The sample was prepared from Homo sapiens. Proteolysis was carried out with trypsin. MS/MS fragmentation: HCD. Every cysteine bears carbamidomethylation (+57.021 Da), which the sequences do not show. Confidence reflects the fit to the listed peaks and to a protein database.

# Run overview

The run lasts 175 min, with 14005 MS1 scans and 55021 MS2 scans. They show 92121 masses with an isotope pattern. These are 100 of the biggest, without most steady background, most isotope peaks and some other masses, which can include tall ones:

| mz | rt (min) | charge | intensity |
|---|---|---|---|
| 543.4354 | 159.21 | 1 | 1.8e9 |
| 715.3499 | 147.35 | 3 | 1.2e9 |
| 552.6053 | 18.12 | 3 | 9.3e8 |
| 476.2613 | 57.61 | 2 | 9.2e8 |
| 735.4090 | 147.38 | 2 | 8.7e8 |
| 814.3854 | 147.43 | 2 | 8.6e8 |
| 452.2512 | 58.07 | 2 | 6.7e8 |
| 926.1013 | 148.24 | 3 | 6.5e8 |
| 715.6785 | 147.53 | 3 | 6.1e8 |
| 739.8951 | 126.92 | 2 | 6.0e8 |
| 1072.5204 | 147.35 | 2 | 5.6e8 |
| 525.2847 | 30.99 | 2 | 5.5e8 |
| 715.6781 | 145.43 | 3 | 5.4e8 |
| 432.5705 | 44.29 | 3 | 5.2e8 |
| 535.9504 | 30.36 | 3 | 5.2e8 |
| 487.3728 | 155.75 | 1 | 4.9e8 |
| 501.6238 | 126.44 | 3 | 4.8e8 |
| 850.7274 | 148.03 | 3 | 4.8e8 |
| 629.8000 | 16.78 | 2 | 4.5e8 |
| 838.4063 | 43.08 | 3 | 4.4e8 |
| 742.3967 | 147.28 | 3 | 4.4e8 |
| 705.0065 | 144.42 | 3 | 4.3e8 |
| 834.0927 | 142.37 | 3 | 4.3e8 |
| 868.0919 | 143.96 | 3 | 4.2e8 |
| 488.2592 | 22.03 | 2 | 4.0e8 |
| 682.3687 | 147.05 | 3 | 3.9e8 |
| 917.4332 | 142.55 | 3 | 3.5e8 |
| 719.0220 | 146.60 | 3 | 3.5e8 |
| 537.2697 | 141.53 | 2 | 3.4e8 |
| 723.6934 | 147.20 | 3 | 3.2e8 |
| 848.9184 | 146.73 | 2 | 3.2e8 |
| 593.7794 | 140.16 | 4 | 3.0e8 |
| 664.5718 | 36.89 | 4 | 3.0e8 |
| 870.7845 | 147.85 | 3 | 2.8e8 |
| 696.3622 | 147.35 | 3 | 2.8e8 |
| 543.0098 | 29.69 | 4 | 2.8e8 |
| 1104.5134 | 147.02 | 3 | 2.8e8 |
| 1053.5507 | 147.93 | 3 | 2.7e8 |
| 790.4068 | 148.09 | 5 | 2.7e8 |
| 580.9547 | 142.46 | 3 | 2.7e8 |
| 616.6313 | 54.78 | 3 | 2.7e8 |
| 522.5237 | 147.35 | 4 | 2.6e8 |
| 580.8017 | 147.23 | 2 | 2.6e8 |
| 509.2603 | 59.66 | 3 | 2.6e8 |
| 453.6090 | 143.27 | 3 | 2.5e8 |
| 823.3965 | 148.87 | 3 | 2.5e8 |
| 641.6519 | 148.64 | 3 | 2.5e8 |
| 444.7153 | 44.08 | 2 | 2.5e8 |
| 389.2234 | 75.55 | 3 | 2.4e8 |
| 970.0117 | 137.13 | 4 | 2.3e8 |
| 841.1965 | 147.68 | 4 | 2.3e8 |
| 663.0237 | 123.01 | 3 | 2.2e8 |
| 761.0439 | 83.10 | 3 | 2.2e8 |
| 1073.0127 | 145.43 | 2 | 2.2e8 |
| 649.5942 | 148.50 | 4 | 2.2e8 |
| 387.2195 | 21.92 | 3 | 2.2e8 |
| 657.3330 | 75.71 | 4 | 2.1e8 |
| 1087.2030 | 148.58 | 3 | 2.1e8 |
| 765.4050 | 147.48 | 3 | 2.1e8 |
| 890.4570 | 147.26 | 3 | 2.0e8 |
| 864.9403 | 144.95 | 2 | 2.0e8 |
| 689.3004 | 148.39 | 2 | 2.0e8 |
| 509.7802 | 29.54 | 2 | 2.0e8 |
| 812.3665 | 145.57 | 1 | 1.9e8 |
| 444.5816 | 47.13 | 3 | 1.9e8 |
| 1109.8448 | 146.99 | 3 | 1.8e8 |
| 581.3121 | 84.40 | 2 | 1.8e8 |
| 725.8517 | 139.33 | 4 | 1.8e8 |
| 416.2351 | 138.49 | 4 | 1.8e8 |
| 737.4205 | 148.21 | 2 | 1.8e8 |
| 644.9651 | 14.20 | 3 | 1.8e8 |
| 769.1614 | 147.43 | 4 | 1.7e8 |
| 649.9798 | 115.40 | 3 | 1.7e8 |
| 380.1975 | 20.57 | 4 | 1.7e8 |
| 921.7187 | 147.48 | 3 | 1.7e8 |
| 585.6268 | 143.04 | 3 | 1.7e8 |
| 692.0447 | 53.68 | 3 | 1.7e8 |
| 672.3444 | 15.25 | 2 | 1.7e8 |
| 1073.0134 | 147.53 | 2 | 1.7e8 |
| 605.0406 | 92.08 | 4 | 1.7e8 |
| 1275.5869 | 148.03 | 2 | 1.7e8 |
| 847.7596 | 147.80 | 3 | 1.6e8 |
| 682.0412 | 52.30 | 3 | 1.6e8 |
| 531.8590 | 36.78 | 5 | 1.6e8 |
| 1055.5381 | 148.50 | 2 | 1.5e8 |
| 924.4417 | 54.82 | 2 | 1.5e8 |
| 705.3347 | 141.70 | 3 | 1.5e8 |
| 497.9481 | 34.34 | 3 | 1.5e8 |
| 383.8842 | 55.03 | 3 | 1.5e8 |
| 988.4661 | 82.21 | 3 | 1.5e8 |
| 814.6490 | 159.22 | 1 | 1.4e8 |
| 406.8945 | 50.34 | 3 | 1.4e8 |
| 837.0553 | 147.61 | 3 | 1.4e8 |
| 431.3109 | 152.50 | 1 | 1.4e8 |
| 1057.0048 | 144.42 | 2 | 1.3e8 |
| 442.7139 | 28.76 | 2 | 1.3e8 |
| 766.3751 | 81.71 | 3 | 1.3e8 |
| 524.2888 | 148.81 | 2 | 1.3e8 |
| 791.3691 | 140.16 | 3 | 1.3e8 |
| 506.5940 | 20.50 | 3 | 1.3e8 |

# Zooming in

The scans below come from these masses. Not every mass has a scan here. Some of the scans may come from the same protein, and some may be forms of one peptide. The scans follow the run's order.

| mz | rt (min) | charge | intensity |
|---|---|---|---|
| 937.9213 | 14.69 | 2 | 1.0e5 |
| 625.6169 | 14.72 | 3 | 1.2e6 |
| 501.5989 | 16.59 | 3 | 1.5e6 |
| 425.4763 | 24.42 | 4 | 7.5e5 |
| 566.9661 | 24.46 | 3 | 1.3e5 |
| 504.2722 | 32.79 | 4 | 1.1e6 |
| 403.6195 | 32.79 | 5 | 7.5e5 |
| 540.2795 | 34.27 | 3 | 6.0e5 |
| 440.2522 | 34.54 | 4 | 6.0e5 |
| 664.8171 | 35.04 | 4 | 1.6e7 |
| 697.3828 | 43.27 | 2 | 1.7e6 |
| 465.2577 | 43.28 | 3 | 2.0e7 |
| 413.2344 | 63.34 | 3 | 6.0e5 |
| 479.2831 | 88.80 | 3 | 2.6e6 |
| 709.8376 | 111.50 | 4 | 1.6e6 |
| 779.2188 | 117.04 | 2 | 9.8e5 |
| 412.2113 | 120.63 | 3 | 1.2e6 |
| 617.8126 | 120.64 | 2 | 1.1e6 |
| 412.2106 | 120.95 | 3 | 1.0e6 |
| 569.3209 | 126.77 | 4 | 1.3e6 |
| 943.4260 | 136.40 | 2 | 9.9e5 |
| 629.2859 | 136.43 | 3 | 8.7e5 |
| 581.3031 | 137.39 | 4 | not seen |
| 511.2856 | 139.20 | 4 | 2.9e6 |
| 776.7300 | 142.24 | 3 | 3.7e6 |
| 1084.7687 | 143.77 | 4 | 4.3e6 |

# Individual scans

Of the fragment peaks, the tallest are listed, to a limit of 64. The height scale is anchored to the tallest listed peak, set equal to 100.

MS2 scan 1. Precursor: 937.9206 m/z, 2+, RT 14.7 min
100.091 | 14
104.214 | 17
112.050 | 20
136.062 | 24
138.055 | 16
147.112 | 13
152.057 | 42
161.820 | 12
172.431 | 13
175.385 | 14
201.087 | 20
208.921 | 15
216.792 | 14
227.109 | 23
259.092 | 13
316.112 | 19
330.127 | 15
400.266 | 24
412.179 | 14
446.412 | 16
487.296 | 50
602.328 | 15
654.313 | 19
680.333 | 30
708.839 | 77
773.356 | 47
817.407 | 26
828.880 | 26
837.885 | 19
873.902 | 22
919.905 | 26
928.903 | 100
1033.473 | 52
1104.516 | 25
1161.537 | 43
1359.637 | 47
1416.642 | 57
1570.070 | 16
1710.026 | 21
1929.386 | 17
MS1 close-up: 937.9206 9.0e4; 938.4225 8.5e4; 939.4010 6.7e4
Matched peaks: 147.112 y1; 400.266 y3; 487.296 y4; 602.328 y5; 817.407 y7; 1033.473 y9; 1104.516 y10; 1161.537 y11; 1359.637 y13; 680.333 y13²⁺; 1416.642 y14; 708.839 y14²⁺; 773.356 y15²⁺; 837.885 y16²⁺; 201.087 b2; 330.127 b3; 828.880 y16-H2O²⁺; 928.903 p-H2O²⁺; 259.092 internal EE; 316.112 internal EEG
Interpretation: EAEEGPTGASESQDSPRK (99%)
Source protein: SH3 and PX domain-containing protein 2A (SH3PXD2A, Q5TCZ1)

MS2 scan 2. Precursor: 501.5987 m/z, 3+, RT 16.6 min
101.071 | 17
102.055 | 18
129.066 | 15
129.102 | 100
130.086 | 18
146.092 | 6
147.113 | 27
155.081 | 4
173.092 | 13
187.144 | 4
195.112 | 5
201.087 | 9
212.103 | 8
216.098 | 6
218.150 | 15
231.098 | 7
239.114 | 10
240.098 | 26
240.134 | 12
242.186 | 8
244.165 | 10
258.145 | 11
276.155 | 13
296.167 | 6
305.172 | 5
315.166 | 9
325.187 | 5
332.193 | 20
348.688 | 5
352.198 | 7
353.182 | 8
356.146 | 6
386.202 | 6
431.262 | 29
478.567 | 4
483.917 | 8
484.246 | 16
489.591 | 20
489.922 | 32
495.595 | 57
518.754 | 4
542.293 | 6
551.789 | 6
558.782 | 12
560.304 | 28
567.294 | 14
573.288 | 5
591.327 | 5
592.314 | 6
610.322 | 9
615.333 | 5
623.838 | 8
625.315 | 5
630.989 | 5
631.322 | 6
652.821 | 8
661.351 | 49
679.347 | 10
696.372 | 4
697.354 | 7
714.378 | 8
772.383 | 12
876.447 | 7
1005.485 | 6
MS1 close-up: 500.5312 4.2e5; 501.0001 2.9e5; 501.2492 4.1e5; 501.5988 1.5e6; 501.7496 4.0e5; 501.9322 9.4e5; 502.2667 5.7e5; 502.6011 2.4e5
Matched peaks: 147.113 y1; 218.150 y2; 332.193 y3; 431.262 y4; 560.304 y5; 661.351 y6; 876.447 y8; 1005.485 y9; 567.294 y10²⁺; 623.838 y11²⁺; 714.378 b6; 129.102 y1-H2O; 130.086 y1-NH3; 315.166 y3-NH3; 542.293 y5-H2O; 772.383 y7-NH3; 386.202 y7-H2O²⁺; 558.782 y10-NH3²⁺; 679.347 y12-NH3²⁺; 239.114 b2-H2O; 240.098 b2-NH3; 352.198 b3-H2O; 353.182 b3-NH3; 610.322 b5-NH3; 305.172 b5-H2O²⁺; 696.372 b6-H2O; 697.354 b6-NH3; 348.688 b6-H2O²⁺; 101.071 a1; 495.595 p-H2O³⁺; 216.098 internal SQ; 231.098 internal TE; 240.134 internal KE-H2O; 242.186 internal LK; 258.145 internal KE; 102.055 imm. E
Interpretation: QQLKESQTEVNAK (99%)
Source protein: Leucine zipper putative tumor suppressor 1 (LZTS1, Q9Y250)

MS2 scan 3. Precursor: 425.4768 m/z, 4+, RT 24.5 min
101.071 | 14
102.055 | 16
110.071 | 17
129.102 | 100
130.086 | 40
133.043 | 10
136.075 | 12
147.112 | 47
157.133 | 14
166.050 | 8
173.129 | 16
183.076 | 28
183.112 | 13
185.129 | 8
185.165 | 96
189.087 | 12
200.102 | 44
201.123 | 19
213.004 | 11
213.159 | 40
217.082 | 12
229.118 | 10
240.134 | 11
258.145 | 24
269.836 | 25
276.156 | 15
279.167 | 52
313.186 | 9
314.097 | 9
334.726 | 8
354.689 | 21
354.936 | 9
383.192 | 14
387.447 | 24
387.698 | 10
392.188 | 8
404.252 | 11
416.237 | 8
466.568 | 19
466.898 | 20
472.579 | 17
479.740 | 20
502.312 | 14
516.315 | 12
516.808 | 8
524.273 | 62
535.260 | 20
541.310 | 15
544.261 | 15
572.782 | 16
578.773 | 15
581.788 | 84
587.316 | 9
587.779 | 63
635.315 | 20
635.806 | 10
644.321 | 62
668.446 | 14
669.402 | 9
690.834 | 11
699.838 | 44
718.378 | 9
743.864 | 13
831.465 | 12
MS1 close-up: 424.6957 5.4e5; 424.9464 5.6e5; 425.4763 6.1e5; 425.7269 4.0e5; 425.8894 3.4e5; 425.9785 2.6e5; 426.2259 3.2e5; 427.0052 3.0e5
Matched peaks: 147.112 y1; 276.156 y2; 404.252 y3; 541.310 y4; 669.402 y5; 479.740 y7²⁺; 544.261 y8²⁺; 587.779 y9²⁺; 392.188 y9³⁺; 644.321 y10²⁺; 743.864 y12²⁺; 213.159 b2; 129.102 y1-H2O; 130.086 y1-NH3; 258.145 y2-H2O; 535.260 y8-H2O²⁺; 578.773 y9-H2O²⁺; 635.315 y10-H2O²⁺; 635.806 y10-NH3²⁺; 699.838 y11-NH3²⁺; 185.165 a2; 157.133 internal IA-CO; 173.129 internal LS-CO; 183.112 internal LS-H2O; 185.129 internal IA; 189.087 internal SE-CO; 200.102 internal AQ; 201.123 internal LS; 217.082 internal SE; 313.186 internal IAQ; 101.071 imm. Q; 102.055 imm. E; 110.071 imm. H; 133.043 imm. C(cam)
Interpretation: VIAQLSECEKHKEK (99%)
Source protein: DNA repair protein RAD50 (RAD50, Q92878)

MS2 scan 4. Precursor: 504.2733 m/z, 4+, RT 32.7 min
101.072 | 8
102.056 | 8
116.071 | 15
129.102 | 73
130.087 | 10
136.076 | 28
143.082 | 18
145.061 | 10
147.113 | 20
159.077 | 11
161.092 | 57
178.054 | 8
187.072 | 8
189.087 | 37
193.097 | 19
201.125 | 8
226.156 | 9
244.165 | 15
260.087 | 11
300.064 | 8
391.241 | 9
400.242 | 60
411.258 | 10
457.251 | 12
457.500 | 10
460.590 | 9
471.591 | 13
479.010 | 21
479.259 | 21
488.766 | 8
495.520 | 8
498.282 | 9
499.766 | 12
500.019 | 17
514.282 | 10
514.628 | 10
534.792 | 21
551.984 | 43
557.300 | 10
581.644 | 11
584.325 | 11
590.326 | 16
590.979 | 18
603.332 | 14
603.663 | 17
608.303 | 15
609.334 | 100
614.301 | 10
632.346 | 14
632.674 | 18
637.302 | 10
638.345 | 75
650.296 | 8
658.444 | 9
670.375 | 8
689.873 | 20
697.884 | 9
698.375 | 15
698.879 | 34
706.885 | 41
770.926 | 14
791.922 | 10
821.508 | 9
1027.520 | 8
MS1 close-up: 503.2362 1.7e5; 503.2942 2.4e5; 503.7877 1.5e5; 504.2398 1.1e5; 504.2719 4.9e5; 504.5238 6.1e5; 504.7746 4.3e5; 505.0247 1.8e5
Matched peaks: 147.113 y1; 244.165 y2; 400.242 y8²⁺; 706.885 y14²⁺; 471.591 y14³⁺; 770.926 y15²⁺; 551.984 y16³⁺; 590.326 y17³⁺; 609.334 y18³⁺; 457.251 y18⁴⁺; 638.345 y19³⁺; 479.010 y19⁴⁺; 189.087 b2; 608.303 b12²⁺; 590.979 b18³⁺; 129.102 y1-H2O; 130.087 y1-NH3; 226.156 y2-H2O; 391.241 y8-H2O²⁺; 697.884 y14-H2O²⁺; 698.375 y14-NH3²⁺; 161.092 a2; 499.766 p-H2O⁴⁺; 500.019 p-NH3⁴⁺; 145.061 internal SG; 159.077 internal SA; 187.072 internal DA; 260.087 internal SGD; 457.500 y18⁴⁺ 13C; 479.259 y19⁴⁺ 13C
Interpretation: TSGDLKPRSASDAGIRGTPK (99%)
Source protein: SH3 and PX domain-containing protein 2A (SH3PXD2A, Q5TCZ1)

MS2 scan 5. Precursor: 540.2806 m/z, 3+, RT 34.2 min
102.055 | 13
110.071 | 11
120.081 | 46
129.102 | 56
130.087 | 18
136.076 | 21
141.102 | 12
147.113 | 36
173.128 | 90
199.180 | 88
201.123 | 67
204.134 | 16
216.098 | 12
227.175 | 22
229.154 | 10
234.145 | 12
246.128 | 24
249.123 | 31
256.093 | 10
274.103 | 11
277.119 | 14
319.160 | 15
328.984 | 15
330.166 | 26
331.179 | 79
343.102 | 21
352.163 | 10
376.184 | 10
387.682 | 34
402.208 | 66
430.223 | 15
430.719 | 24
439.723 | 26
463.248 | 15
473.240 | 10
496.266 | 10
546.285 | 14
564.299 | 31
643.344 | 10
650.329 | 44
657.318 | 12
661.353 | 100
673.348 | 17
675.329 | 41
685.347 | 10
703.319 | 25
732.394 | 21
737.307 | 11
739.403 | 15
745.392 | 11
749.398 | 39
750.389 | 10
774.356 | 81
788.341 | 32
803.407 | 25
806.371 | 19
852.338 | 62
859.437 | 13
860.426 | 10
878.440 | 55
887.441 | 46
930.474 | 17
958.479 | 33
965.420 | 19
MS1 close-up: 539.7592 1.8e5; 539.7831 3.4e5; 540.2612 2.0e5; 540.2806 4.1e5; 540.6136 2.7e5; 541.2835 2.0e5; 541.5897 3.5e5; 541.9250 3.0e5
Matched peaks: 147.113 y1; 234.145 y2; 463.248 y4; 564.299 y5; 661.353 y6; 331.179 y6²⁺; 732.394 y7; 703.319 b6; 352.163 b6²⁺; 774.356 b7; 387.682 b7²⁺; 887.441 b8; 958.479 b9; 129.102 y1-H2O; 130.087 y1-NH3; 546.285 y5-H2O; 643.344 y6-H2O; 246.128 a2; 102.055 imm. E
Interpretation: CISRGEALAPTTQSK (99%)
Source protein: WD repeat and FYVE domain-containing protein 3 (WDFY3, Q8IZQ1)

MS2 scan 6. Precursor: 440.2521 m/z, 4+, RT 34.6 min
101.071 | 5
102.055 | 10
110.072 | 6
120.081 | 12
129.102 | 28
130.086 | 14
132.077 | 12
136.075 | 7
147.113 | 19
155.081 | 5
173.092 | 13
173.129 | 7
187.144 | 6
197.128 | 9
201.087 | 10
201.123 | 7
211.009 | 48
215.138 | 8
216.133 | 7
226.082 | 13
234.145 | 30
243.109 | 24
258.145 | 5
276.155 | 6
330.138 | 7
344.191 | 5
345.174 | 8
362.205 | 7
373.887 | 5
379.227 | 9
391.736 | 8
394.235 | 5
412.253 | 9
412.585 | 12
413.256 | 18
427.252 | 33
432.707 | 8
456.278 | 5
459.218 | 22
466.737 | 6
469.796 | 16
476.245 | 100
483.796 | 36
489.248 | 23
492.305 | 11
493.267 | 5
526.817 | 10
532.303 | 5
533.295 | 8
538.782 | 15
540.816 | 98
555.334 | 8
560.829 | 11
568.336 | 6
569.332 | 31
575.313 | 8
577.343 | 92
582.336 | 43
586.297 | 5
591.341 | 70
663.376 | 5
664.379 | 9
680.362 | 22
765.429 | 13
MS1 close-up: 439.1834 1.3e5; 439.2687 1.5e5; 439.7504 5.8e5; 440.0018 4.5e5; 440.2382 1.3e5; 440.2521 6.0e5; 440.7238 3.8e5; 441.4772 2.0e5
Matched peaks: 147.113 y1; 234.145 y2; 362.205 y3; 476.245 y4; 575.313 y5; 555.334 b4; 391.736 b6²⁺; 427.252 b7²⁺; 483.796 b8²⁺; 540.816 b9²⁺; 591.341 b10²⁺; 129.102 y1-H2O; 130.086 y1-NH3; 216.133 y2-H2O; 344.191 y3-H2O; 345.174 y3-NH3; 173.092 y3-NH3²⁺; 459.218 y4-NH3; 765.429 b6-NH3; 532.303 b9-NH3²⁺; 582.336 b10-H2O²⁺; 215.138 a2; 173.129 internal TV-CO; 201.123 internal TV; 243.109 internal NQ; 330.138 internal NQS; 412.253 internal VQAL; 101.071 imm. Q; 102.055 imm. E
Interpretation: IERRVQALNTVNQSK picked at isotope +2 (99%)
Source protein: SH3 and PX domain-containing protein 2A (SH3PXD2A, Q5TCZ1)

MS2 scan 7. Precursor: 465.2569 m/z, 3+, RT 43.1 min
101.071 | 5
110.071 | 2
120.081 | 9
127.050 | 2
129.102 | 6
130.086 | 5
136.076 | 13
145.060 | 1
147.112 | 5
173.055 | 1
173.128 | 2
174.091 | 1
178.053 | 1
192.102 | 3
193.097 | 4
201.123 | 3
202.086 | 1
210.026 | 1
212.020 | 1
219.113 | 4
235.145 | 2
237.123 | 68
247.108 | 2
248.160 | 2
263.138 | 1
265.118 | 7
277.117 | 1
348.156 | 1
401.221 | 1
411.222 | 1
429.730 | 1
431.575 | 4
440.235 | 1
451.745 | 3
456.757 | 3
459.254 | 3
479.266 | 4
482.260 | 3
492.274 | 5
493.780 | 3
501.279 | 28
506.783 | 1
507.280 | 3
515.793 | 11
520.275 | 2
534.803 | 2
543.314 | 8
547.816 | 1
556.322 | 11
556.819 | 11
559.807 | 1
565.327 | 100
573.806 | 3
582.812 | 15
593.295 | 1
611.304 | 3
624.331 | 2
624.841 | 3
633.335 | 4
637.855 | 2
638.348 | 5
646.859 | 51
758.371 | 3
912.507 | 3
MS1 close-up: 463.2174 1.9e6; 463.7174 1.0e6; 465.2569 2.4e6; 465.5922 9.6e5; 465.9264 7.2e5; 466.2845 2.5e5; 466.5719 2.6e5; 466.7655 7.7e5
Matched peaks: 147.112 y1; 520.275 y4; 515.793 y8²⁺; 565.327 y9²⁺; 646.859 y10²⁺; 431.575 y10³⁺; 265.118 b2; 559.807 b9²⁺; 624.331 b10²⁺; 129.102 y1-H2O; 130.086 y1-NH3; 912.507 y7-NH3; 456.757 y7-NH3²⁺; 506.783 y8-H2O²⁺; 507.280 y8-NH3²⁺; 556.322 y9-H2O²⁺; 556.819 y9-NH3²⁺; 637.855 y10-H2O²⁺; 638.348 y10-NH3²⁺; 247.108 b2-H2O; 237.123 a2; 459.254 p-H2O³⁺; 173.128 internal VT-CO; 201.123 internal VT; 235.145 internal YV-CO; 263.138 internal YV; 277.117 internal FE; 120.081 imm. F; 136.076 imm. Y
Interpretation: TYVTPRRPFEK (99%)
Source protein: Small ribosomal subunit protein uS4 (RPS9, P46781)

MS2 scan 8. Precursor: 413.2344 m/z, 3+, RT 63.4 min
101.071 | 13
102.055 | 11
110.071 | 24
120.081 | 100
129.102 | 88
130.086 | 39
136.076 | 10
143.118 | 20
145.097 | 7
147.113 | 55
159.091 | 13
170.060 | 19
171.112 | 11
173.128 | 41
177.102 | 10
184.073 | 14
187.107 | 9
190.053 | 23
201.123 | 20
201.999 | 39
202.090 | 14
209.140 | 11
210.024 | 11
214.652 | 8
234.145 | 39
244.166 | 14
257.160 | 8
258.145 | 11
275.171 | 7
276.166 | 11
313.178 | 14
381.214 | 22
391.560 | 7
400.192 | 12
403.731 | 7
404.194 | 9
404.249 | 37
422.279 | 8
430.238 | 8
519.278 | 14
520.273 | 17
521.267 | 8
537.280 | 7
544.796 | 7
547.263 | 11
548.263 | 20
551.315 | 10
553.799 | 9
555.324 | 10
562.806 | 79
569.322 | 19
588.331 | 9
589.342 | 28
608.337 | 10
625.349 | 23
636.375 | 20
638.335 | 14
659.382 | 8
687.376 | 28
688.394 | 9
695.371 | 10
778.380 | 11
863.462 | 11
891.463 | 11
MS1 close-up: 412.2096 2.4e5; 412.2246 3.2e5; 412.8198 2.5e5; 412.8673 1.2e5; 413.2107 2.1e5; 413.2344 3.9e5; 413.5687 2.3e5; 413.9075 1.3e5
Matched peaks: 147.113 y1; 234.145 y2; 404.249 y4; 551.315 y5; 276.166 y5²⁺; 608.337 y6; 695.371 y7; 562.806 y11²⁺; 201.123 b2; 687.376 b7; 891.463 b9; 129.102 y1-H2O; 130.086 y1-NH3; 863.462 y9-H2O; 553.799 y11-H2O²⁺; 173.128 a2; 659.382 a7; 143.118 internal GL-CO; 171.112 internal GL; 187.107 internal VS; 258.145 internal GLS; 430.238 internal SRVS; 120.081 imm. F
Interpretation: LSRVSSGFGLSK (99%)
Source protein: WD repeat and FYVE domain-containing protein 3 (WDFY3, Q8IZQ1)

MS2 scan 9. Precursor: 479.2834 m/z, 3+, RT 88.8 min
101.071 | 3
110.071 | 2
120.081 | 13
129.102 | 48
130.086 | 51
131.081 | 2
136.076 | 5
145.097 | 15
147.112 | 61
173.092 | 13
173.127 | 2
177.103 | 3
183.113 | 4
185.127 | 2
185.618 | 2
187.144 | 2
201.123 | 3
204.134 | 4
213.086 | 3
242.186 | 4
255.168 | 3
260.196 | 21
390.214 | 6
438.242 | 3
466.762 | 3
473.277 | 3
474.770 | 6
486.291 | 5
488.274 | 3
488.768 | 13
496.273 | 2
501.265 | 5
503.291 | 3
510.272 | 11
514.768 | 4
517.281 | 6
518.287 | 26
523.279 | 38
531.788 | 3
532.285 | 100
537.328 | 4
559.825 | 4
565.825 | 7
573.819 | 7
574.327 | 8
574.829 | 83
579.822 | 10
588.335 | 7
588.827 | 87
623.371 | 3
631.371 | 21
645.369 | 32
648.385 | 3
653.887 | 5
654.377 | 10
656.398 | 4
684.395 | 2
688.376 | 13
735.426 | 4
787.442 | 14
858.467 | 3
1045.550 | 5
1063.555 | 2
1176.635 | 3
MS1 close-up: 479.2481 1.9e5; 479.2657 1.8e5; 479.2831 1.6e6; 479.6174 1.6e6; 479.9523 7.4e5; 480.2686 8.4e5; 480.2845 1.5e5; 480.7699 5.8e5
Matched peaks: 147.112 y1; 260.196 y2; 187.144 y3²⁺; 648.385 y6; 735.426 y7; 185.618 b3²⁺; 438.242 b8²⁺; 488.768 b9²⁺; 1063.555 b10; 532.285 b10²⁺; 1176.635 b11; 588.827 b11²⁺; 645.369 b12²⁺; 129.102 y1-H2O; 130.086 y1-NH3; 242.186 y2-H2O; 631.371 y6-NH3; 177.103 b3-NH3²⁺; 537.328 b5-NH3; 684.395 b6-NH3; 1045.550 b10-H2O; 523.279 b10-H2O²⁺; 579.822 b11-H2O²⁺; 473.277 p-H2O³⁺; 173.127 internal SL-CO; 183.113 internal SL-H2O; 185.127 internal IA; 201.123 internal SL; 120.081 imm. F
Interpretation: GRRIAFSSTSLLK (99%)
Source protein: Acyl-coenzyme A thioesterase 9, mitochondrial (ACOT9, Q9Y305)

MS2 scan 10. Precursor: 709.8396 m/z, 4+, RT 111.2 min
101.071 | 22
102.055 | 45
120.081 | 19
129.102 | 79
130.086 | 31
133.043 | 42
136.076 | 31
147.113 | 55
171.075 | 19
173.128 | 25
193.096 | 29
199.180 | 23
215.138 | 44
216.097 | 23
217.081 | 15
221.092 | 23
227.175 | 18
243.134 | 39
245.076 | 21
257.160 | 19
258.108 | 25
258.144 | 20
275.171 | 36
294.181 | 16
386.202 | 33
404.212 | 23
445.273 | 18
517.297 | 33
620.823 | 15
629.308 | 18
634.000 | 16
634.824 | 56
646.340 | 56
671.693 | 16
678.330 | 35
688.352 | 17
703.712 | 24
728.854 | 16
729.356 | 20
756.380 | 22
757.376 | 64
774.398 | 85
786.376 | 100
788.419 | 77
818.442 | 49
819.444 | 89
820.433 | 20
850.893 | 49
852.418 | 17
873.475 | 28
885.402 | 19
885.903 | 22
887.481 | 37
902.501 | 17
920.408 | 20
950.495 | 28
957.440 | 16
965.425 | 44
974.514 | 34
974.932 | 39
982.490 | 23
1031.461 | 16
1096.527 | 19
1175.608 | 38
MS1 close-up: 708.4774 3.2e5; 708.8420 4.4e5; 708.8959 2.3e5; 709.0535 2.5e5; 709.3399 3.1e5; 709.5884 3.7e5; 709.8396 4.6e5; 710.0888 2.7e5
Matched peaks: 147.113 y1; 275.171 y2; 404.212 y3; 517.297 y4; 646.340 y5; 774.398 y6; 887.481 y7; 974.514 y8; 634.824 b12²⁺; 786.376 b15²⁺; 850.893 b16²⁺; 129.102 y1-H2O; 130.086 y1-NH3; 257.160 y2-H2O; 258.144 y2-NH3; 386.202 y3-H2O; 629.308 y5-NH3; 756.380 y6-H2O; 757.376 y6-NH3; 965.425 b18-H2O²⁺; 215.138 internal EL-CO; 217.081 internal TD; 243.134 internal EL; 245.076 internal DE; 258.108 internal QE; 101.071 imm. Q; 102.055 imm. E; 133.043 imm. C(cam)
Interpretation: ADKGPSCVRSPISTDECSIQELEQK picked at isotope +2 (99%)
Source protein: Leucine zipper putative tumor suppressor 1 (LZTS1, Q9Y250)

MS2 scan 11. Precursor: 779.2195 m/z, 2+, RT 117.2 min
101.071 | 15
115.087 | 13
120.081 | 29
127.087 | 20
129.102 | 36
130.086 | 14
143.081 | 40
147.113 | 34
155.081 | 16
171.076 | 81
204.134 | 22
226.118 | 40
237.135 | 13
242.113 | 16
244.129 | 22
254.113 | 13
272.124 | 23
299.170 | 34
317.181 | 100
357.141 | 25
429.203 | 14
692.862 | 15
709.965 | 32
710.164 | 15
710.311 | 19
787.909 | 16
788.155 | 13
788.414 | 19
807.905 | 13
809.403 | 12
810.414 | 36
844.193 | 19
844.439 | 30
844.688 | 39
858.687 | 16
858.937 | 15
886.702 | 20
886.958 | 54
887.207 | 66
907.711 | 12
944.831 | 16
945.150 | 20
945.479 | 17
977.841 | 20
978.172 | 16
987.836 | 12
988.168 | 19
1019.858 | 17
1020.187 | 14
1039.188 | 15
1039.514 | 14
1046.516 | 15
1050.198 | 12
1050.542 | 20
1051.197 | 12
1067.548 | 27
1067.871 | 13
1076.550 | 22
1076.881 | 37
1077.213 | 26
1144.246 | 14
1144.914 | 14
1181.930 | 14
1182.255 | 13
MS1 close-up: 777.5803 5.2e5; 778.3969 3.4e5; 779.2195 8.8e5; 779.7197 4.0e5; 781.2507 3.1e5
Matched peaks: none made
Interpretation: no reliable match

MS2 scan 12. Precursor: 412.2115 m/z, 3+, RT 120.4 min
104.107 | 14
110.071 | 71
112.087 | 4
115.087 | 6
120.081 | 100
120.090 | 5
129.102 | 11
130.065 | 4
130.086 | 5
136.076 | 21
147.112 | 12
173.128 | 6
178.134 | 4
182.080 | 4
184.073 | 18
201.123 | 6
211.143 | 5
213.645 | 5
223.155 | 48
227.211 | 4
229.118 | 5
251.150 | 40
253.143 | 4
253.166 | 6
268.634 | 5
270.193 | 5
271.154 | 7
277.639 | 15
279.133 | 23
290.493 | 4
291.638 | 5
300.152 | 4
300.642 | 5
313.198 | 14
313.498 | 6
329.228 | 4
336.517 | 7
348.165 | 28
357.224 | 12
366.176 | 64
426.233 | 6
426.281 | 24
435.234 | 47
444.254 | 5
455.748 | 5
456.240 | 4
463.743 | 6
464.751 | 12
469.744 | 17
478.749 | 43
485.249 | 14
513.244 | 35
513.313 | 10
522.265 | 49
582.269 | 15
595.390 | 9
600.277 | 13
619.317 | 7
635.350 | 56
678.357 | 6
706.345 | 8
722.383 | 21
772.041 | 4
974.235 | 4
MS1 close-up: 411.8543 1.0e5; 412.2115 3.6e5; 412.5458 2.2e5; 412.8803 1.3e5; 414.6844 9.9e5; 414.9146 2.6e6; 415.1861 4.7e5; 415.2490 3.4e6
Matched peaks: 182.080 y1; 279.133 y2; 522.265 y4; 635.350 y5; 722.383 y6; 251.150 b2; 366.176 b3; 513.244 b4; 600.277 b5; 300.642 b5²⁺; 435.234 b7²⁺; 478.749 b8²⁺; 348.165 b3-H2O; 582.269 b5-H2O; 291.638 b5-H2O²⁺; 426.233 b7-H2O²⁺; 469.744 b8-H2O²⁺; 223.155 a2; 485.249 a4; 173.128 internal SL-CO; 201.123 internal SL; 229.118 internal ID; 270.193 internal LR; 357.224 internal SLR; 444.254 internal SLRS; 110.071 imm. H; 112.087 imm. R-NH3; 120.081 imm. F; 136.076 imm. Y
Interpretation: HIDFSLRSPY (99%)
Source protein: Small ribosomal subunit protein uS4 (RPS9, P46781)

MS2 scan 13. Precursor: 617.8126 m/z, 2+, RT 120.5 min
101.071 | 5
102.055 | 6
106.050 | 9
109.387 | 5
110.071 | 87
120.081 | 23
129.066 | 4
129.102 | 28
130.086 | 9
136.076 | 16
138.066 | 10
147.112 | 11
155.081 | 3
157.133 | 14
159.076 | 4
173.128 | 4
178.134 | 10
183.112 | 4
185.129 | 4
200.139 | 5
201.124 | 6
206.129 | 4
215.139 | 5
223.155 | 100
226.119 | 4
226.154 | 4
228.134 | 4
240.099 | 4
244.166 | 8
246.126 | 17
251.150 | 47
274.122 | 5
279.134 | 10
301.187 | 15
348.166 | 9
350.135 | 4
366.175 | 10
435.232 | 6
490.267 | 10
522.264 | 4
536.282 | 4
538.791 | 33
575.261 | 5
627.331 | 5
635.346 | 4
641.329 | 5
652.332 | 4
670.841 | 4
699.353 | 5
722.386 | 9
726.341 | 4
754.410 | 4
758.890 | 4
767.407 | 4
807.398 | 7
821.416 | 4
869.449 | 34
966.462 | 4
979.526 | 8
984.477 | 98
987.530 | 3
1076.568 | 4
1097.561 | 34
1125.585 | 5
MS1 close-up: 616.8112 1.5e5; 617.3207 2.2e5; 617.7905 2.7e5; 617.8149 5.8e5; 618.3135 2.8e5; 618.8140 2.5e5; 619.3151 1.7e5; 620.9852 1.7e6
The same neutral mass as scan 12, in a different charge state and at about the same time. Shared peaks include that scan's b2, b3, b7²⁺, y2, y4, y5 and y6.
Matched peaks: 279.134 y2; 522.264 y4; 635.346 y5; 722.386 y6; 984.477 y8; 1097.561 y9; 251.150 b2; 366.175 b3; 869.449 b7; 435.232 b7²⁺; 966.462 y8-H2O; 348.166 b3-H2O; 223.155 a2; 173.128 internal SL-CO; 183.112 internal SL-H2O; 201.124 internal SL; 350.135 internal DFS; 110.071 imm. H; 120.081 imm. F; 136.076 imm. Y
Interpretation: HIDFSLRSPY (99%)
Source protein: Small ribosomal subunit protein uS4 (RPS9, P46781)

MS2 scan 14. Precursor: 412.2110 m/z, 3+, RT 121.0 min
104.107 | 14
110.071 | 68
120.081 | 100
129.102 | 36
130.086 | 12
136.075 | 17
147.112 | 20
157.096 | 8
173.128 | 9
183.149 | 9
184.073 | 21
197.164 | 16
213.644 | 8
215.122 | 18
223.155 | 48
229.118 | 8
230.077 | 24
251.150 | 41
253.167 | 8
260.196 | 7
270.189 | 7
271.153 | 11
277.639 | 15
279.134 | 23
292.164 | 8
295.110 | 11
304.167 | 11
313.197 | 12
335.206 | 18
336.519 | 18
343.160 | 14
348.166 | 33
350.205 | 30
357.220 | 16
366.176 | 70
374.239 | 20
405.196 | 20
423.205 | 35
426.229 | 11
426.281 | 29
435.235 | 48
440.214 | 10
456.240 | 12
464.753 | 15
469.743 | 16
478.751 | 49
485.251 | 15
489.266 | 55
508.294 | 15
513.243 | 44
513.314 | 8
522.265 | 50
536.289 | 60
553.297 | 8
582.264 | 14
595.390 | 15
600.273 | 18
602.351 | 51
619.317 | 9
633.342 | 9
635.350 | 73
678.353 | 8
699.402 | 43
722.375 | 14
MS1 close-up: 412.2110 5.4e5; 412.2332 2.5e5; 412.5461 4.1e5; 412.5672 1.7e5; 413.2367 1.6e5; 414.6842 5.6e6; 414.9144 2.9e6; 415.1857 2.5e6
The same neutral mass as scan 13, in a different charge state. Recurring here: scan 13's b2, b3, b7²⁺, y2, y4, y5 and y6.
Matched peaks: 279.134 y2; 522.265 y4; 635.350 y5; 722.375 y6; 251.150 b2; 366.176 b3; 513.243 b4; 600.273 b5; 435.235 b7²⁺; 478.751 b8²⁺; 348.166 b3-H2O; 582.264 b5-H2O; 426.229 b7-H2O²⁺; 469.743 b8-H2O²⁺; 223.155 a2; 485.251 a4; 229.118 internal ID; 270.189 internal LR; 110.071 imm. H; 120.081 imm. F; 136.075 imm. Y
Interpretation: HIDFSLRSPY (99%)
Source protein: Small ribosomal subunit protein uS4 (RPS9, P46781)

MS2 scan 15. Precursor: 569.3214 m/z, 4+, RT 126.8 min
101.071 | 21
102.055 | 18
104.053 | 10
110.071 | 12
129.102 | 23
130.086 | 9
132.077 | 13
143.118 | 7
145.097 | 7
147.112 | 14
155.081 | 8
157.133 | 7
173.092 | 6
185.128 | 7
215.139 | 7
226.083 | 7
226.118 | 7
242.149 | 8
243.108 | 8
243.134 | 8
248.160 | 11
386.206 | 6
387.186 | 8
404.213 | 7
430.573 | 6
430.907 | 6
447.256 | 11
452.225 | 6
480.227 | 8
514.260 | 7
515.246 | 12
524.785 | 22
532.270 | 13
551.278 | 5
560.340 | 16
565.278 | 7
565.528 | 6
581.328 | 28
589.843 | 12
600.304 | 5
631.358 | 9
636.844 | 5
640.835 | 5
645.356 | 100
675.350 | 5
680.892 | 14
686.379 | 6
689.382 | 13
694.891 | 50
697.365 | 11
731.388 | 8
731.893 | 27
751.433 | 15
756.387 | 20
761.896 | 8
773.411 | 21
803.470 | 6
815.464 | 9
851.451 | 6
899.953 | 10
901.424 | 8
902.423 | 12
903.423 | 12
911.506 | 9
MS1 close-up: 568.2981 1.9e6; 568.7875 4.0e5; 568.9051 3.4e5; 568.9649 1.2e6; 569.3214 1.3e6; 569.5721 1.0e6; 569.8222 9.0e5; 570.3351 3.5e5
Matched peaks: 147.112 y1; 404.213 y3; 532.270 y4; 645.356 y5; 773.411 y6; 911.506 b8; 524.785 b9²⁺; 581.328 b10²⁺; 430.573 b11³⁺; 694.891 b12²⁺; 751.433 b13²⁺; 815.464 b14²⁺; 129.102 y1-H2O; 130.086 y1-NH3; 386.206 y3-H2O; 387.186 y3-NH3; 514.260 y4-H2O; 515.246 y4-NH3; 756.387 y6-NH3; 636.844 b11-NH3²⁺; 686.379 b12-NH3²⁺; 242.149 internal LQ; 101.071 imm. Q; 102.055 imm. E; 110.071 imm. H; 430.907 b11³⁺ 13C
Interpretation: SQRAQQVLHLQVLQLQQEK (99%)
Source protein: Leucine zipper putative tumor suppressor 1 (LZTS1, Q9Y250)
Another precursor seems to contribute: NQLREMELELAQTK, 3+, precursor 568.30. Ions: 243.108 b2; 248.160 y2; 447.256 y4; 560.340 y5; 689.382 y6; 901.424 b7

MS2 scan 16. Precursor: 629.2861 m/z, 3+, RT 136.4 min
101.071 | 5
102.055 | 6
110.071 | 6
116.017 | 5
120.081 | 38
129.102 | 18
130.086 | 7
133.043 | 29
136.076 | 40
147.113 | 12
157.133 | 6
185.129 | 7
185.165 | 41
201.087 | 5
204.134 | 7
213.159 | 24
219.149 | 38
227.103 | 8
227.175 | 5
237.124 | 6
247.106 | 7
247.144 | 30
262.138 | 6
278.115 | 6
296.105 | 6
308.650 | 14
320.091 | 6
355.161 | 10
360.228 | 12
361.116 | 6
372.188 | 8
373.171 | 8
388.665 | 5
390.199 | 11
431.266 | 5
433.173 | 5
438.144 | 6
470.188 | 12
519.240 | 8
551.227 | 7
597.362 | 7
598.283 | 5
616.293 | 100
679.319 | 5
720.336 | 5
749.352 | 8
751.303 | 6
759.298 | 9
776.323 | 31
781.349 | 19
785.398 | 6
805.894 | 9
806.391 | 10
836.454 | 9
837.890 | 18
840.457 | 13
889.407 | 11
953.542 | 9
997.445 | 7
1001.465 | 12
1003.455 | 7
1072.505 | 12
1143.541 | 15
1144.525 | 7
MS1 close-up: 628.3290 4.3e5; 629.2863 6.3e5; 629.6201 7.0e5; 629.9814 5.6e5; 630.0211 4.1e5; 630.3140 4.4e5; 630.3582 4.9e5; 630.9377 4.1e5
Matched peaks: 147.113 y1; 262.138 y2; 390.199 y3; 519.240 y4; 616.293 y5; 308.650 y5²⁺; 776.323 y6; 388.665 y6²⁺; 889.407 y7; 1003.455 y8; 247.144 b2; 360.228 b3; 431.266 b4; 720.336 b6; 997.445 b8; 129.102 y1-H2O; 130.086 y1-NH3; 372.188 y3-H2O; 373.171 y3-NH3; 598.283 y5-H2O; 759.298 y6-NH3; 219.149 a2; 157.133 internal LA-CO; 185.129 internal LA; 201.087 internal AE; 227.103 internal PE; 278.115 internal YN; 355.161 internal PEQ; 361.116 internal AEC; 438.144 internal CYN; 470.188 internal PEQD; 551.227 internal CYNL; 101.071 imm. Q; 102.055 imm. E; 120.081 imm. F; 133.043 imm. C(cam); 136.076 imm. Y
Interpretation: VFLAECYNLCPEQDK (99%)
Source protein: BDNF/NT-3 growth factors receptor (NTRK2, Q16620)
Another precursor seems to contribute: IVIGM(ox)DVAASEFYRDGK, 3+, precursor 629.65. Ions: 204.134 y2; 213.159 b2; 785.398 y6; 1001.465 y8; 1072.505 y9; 1143.541 y10

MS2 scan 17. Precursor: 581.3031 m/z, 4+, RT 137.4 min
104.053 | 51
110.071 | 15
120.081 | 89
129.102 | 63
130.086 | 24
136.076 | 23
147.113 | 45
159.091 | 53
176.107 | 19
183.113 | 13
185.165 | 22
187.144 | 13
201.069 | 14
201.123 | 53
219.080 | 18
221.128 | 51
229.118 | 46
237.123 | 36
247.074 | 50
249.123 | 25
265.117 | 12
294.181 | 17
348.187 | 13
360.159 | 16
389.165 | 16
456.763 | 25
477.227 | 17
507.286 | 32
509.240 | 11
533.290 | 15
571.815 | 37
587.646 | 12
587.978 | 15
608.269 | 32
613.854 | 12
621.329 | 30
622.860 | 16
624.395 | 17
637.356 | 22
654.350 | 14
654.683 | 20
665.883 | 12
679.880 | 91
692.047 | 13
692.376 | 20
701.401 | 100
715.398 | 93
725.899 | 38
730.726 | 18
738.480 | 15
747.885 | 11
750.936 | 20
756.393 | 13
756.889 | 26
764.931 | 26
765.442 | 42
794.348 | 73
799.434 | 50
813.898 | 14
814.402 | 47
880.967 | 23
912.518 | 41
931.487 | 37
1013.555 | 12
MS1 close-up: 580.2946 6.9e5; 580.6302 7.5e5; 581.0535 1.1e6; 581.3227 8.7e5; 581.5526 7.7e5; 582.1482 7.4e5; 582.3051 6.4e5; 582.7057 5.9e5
Matched peaks: 147.113 y1; 348.187 y3; 477.227 y4; 608.269 y5; 794.348 y6; 692.376 b6; 622.860 b11²⁺; 679.880 b12²⁺; 715.398 b13²⁺; 764.931 b14²⁺; 129.102 y1-H2O; 130.086 y1-NH3; 389.165 y6-NH3²⁺; 613.854 b11-H2O²⁺; 187.144 a2; 104.053 imm. M; 120.081 imm. F; 159.091 imm. W
Interpretation: TISFRSRVLPSNAVWMENSK (90%)
Source protein: Acyl-coenzyme A thioesterase 9, mitochondrial (ACOT9, Q9Y305)

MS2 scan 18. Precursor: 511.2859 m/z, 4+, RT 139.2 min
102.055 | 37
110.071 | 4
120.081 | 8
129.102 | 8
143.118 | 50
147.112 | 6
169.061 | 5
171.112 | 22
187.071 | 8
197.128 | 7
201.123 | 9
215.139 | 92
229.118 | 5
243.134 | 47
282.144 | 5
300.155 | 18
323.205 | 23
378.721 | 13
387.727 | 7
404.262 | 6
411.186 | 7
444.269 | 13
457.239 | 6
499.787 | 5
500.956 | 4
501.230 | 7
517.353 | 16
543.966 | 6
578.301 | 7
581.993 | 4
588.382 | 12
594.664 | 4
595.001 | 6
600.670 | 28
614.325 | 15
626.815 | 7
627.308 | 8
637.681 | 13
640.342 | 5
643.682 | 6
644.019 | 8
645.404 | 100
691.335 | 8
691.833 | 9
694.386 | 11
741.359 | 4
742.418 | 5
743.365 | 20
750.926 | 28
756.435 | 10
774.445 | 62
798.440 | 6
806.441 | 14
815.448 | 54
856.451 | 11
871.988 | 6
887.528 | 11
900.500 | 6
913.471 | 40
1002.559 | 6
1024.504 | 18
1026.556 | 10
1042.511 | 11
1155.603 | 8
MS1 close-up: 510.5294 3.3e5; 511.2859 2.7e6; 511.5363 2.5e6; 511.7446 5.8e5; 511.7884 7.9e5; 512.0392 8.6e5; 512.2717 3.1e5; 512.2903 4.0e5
Matched peaks: 147.112 y1; 404.262 y3; 588.382 y5; 645.404 y6; 323.205 y6²⁺; 774.445 y7; 387.727 y7²⁺; 887.528 y8; 444.269 y8²⁺; 1002.559 y9; 694.386 y12²⁺; 750.926 y13²⁺; 500.956 y13³⁺; 815.448 y14²⁺; 543.966 y14³⁺; 871.988 y15²⁺; 900.500 y16²⁺; 600.670 y16³⁺; 643.682 y17³⁺; 243.134 b2; 300.155 b3; 1155.603 b10; 578.301 b10²⁺; 129.102 y1-H2O; 756.435 y7-H2O; 378.721 y7-H2O²⁺; 742.418 y13-NH3²⁺; 806.441 y14-H2O²⁺; 282.144 b3-H2O; 215.139 a2; 143.118 internal GL-CO; 169.061 internal EG-H2O; 171.112 internal GL; 187.071 internal EG; 201.123 internal DL-CO; 229.118 internal DL; 102.055 imm. E; 644.019 y17³⁺ 13C
Interpretation: LEGLELRTQDLEGALRTK (99%)
Source protein: Leucine zipper putative tumor suppressor 1 (LZTS1, Q9Y250)

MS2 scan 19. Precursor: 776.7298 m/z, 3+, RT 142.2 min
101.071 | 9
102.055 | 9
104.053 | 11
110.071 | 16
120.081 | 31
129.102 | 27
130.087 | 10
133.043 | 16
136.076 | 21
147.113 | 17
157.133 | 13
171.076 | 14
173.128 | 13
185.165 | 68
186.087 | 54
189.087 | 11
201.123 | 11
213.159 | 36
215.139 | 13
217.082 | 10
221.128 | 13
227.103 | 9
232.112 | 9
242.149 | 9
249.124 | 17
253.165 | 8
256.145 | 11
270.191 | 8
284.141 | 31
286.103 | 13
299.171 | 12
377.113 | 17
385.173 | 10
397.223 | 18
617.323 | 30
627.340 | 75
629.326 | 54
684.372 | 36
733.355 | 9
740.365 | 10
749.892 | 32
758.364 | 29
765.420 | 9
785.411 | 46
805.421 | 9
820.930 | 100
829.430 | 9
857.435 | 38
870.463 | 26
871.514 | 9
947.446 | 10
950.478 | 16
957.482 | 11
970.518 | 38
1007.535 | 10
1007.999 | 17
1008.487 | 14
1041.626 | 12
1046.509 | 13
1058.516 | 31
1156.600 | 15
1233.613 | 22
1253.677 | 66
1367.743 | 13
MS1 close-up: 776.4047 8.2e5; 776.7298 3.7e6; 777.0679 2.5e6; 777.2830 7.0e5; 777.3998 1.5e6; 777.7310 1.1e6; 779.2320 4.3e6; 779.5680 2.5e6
Matched peaks: 147.113 y1; 871.514 y9; 1367.743 y14; 684.372 y14²⁺; 749.892 y15²⁺; 785.411 y16²⁺; 820.930 y17²⁺; 870.463 y18²⁺; 950.478 y19²⁺; 1007.999 y20²⁺; 1058.516 y21²⁺; 213.159 b2; 129.102 y1-H2O; 130.087 y1-NH3; 185.165 a2; 173.128 internal VT-CO; 186.087 internal GGA; 189.087 internal TD-CO; 201.123 internal VT; 217.082 internal TD; 242.149 internal VAA; 270.191 internal LR; 377.113 internal TDC; 104.053 imm. M; 133.043 imm. C(cam)
Interpretation: LVTDCVAAMNPDAVLRVGGAGNK (99%)
Source protein: 3'(2'),5'-bisphosphate nucleotidase 1 (BPNT1, O95861)

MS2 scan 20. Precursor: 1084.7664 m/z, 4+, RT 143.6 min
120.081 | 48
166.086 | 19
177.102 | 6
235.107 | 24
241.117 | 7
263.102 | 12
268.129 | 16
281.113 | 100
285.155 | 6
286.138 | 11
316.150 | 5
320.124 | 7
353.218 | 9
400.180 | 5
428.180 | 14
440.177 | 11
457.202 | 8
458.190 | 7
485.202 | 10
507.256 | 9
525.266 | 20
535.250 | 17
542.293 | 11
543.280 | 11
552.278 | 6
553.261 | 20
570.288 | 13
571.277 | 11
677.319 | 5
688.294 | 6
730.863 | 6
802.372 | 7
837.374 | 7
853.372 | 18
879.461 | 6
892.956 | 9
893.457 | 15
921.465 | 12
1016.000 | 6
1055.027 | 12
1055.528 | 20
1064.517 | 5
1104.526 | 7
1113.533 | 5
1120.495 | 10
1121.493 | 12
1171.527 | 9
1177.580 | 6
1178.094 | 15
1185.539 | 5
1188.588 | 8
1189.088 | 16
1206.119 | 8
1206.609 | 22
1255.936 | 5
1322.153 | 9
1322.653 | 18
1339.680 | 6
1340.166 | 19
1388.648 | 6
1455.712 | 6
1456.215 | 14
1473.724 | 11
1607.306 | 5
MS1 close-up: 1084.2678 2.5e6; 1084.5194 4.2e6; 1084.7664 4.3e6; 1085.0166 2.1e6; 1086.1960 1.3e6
Matched peaks: 1121.493 y21²⁺; 1185.539 b10; 677.319 b12²⁺; 1189.088 b22-H2O²⁺; 428.180 a3
Interpretation: EYYMRLASGNPAIVQDAIVESSEGEAAQQEPEHGEDTIAK picked at isotope +3 (45%)
Source protein: WD repeat and FYVE domain-containing protein 3 (WDFY3, Q8IZQ1), if the peptide is right

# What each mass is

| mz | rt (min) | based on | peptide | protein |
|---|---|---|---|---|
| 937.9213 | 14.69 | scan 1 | EAEEGPTGASESQDSPRK | SH3PXD2A |
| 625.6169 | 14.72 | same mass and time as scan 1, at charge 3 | EAEEGPTGASESQDSPRK | SH3PXD2A |
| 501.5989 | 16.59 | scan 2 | QQLKESQTEVNAK | LZTS1 |
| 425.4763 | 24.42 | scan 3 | VIAQLSECEKHKEK | RAD50 |
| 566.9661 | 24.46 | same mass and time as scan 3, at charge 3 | VIAQLSECEKHKEK | RAD50 |
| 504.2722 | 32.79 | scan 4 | TSGDLKPRSASDAGIRGTPK | SH3PXD2A |
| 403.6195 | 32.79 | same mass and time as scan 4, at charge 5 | TSGDLKPRSASDAGIRGTPK | SH3PXD2A |
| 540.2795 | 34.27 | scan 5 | CISRGEALAPTTQSK | WDFY3 |
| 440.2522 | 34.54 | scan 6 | IERRVQALNTVNQSK picked at isotope +2 | SH3PXD2A |
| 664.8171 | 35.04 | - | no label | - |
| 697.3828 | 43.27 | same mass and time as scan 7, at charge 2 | TYVTPRRPFEK | RPS9 |
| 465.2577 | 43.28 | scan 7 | TYVTPRRPFEK | RPS9 |
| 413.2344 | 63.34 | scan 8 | LSRVSSGFGLSK | WDFY3 |
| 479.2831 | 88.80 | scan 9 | GRRIAFSSTSLLK | ACOT9 |
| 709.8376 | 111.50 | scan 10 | ADKGPSCVRSPISTDECSIQELEQK picked at isotope +2 | LZTS1 |
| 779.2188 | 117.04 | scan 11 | no label | - |
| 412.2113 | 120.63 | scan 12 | HIDFSLRSPY | RPS9 |
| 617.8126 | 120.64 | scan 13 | HIDFSLRSPY | RPS9 |
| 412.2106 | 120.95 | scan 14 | HIDFSLRSPY | RPS9 |
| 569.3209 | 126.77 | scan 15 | SQRAQQVLHLQVLQLQQEK | LZTS1 |
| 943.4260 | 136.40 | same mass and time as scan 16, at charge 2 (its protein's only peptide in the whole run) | VFLAECYNLCPEQDK | NTRK2 (rests on one peptide) |
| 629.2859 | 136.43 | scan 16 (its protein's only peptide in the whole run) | VFLAECYNLCPEQDK | NTRK2 (rests on one peptide) |
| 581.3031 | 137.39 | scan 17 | TISFRSRVLPSNAVWMENSK | ACOT9 |
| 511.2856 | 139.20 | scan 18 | LEGLELRTQDLEGALRTK | LZTS1 |
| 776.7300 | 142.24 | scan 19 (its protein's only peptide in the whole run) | LVTDCVAAMNPDAVLRVGGAGNK | BPNT1 (rests on one peptide) |
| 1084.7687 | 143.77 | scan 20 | EYYMRLASGNPAIVQDAIVESSEGEAAQQEPEHGEDTIAK picked at isotope +3 (only a guess) | WDFY3, if the peptide is right |

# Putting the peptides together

- Scans 1, 4 and 6: 3 peptides of SH3 and PX domain-containing protein 2A (SH3PXD2A, Q5TCZ1). These scans cover residues 533-550, 714-733 and 929-943 of its 1133 residues.
- Scans 2, 10, 15 and 18: 4 peptides of Leucine zipper putative tumor suppressor 1 (LZTS1, Q9Y250). These scans cover residues 245-269, 324-342, 396-408 and 426-443 of its 596 residues.
- Scans 5 and 8: 2 peptides of WD repeat and FYVE domain-containing protein 3 (WDFY3, Q8IZQ1). These scans cover residues 2258-2284 of its 3526 residues. Scan 20 may belong here too.
- Scans 7, 12, 13 and 14: 2 peptides of Small ribosomal subunit protein uS4 (RPS9, P46781). These scans cover residues 12-22 and 156-165 of its 194 residues.
- Scans 9 and 17: 2 peptides of Acyl-coenzyme A thioesterase 9, mitochondrial (ACOT9, Q9Y305). These scans cover residues 238-250 and 273-292 of its 439 residues.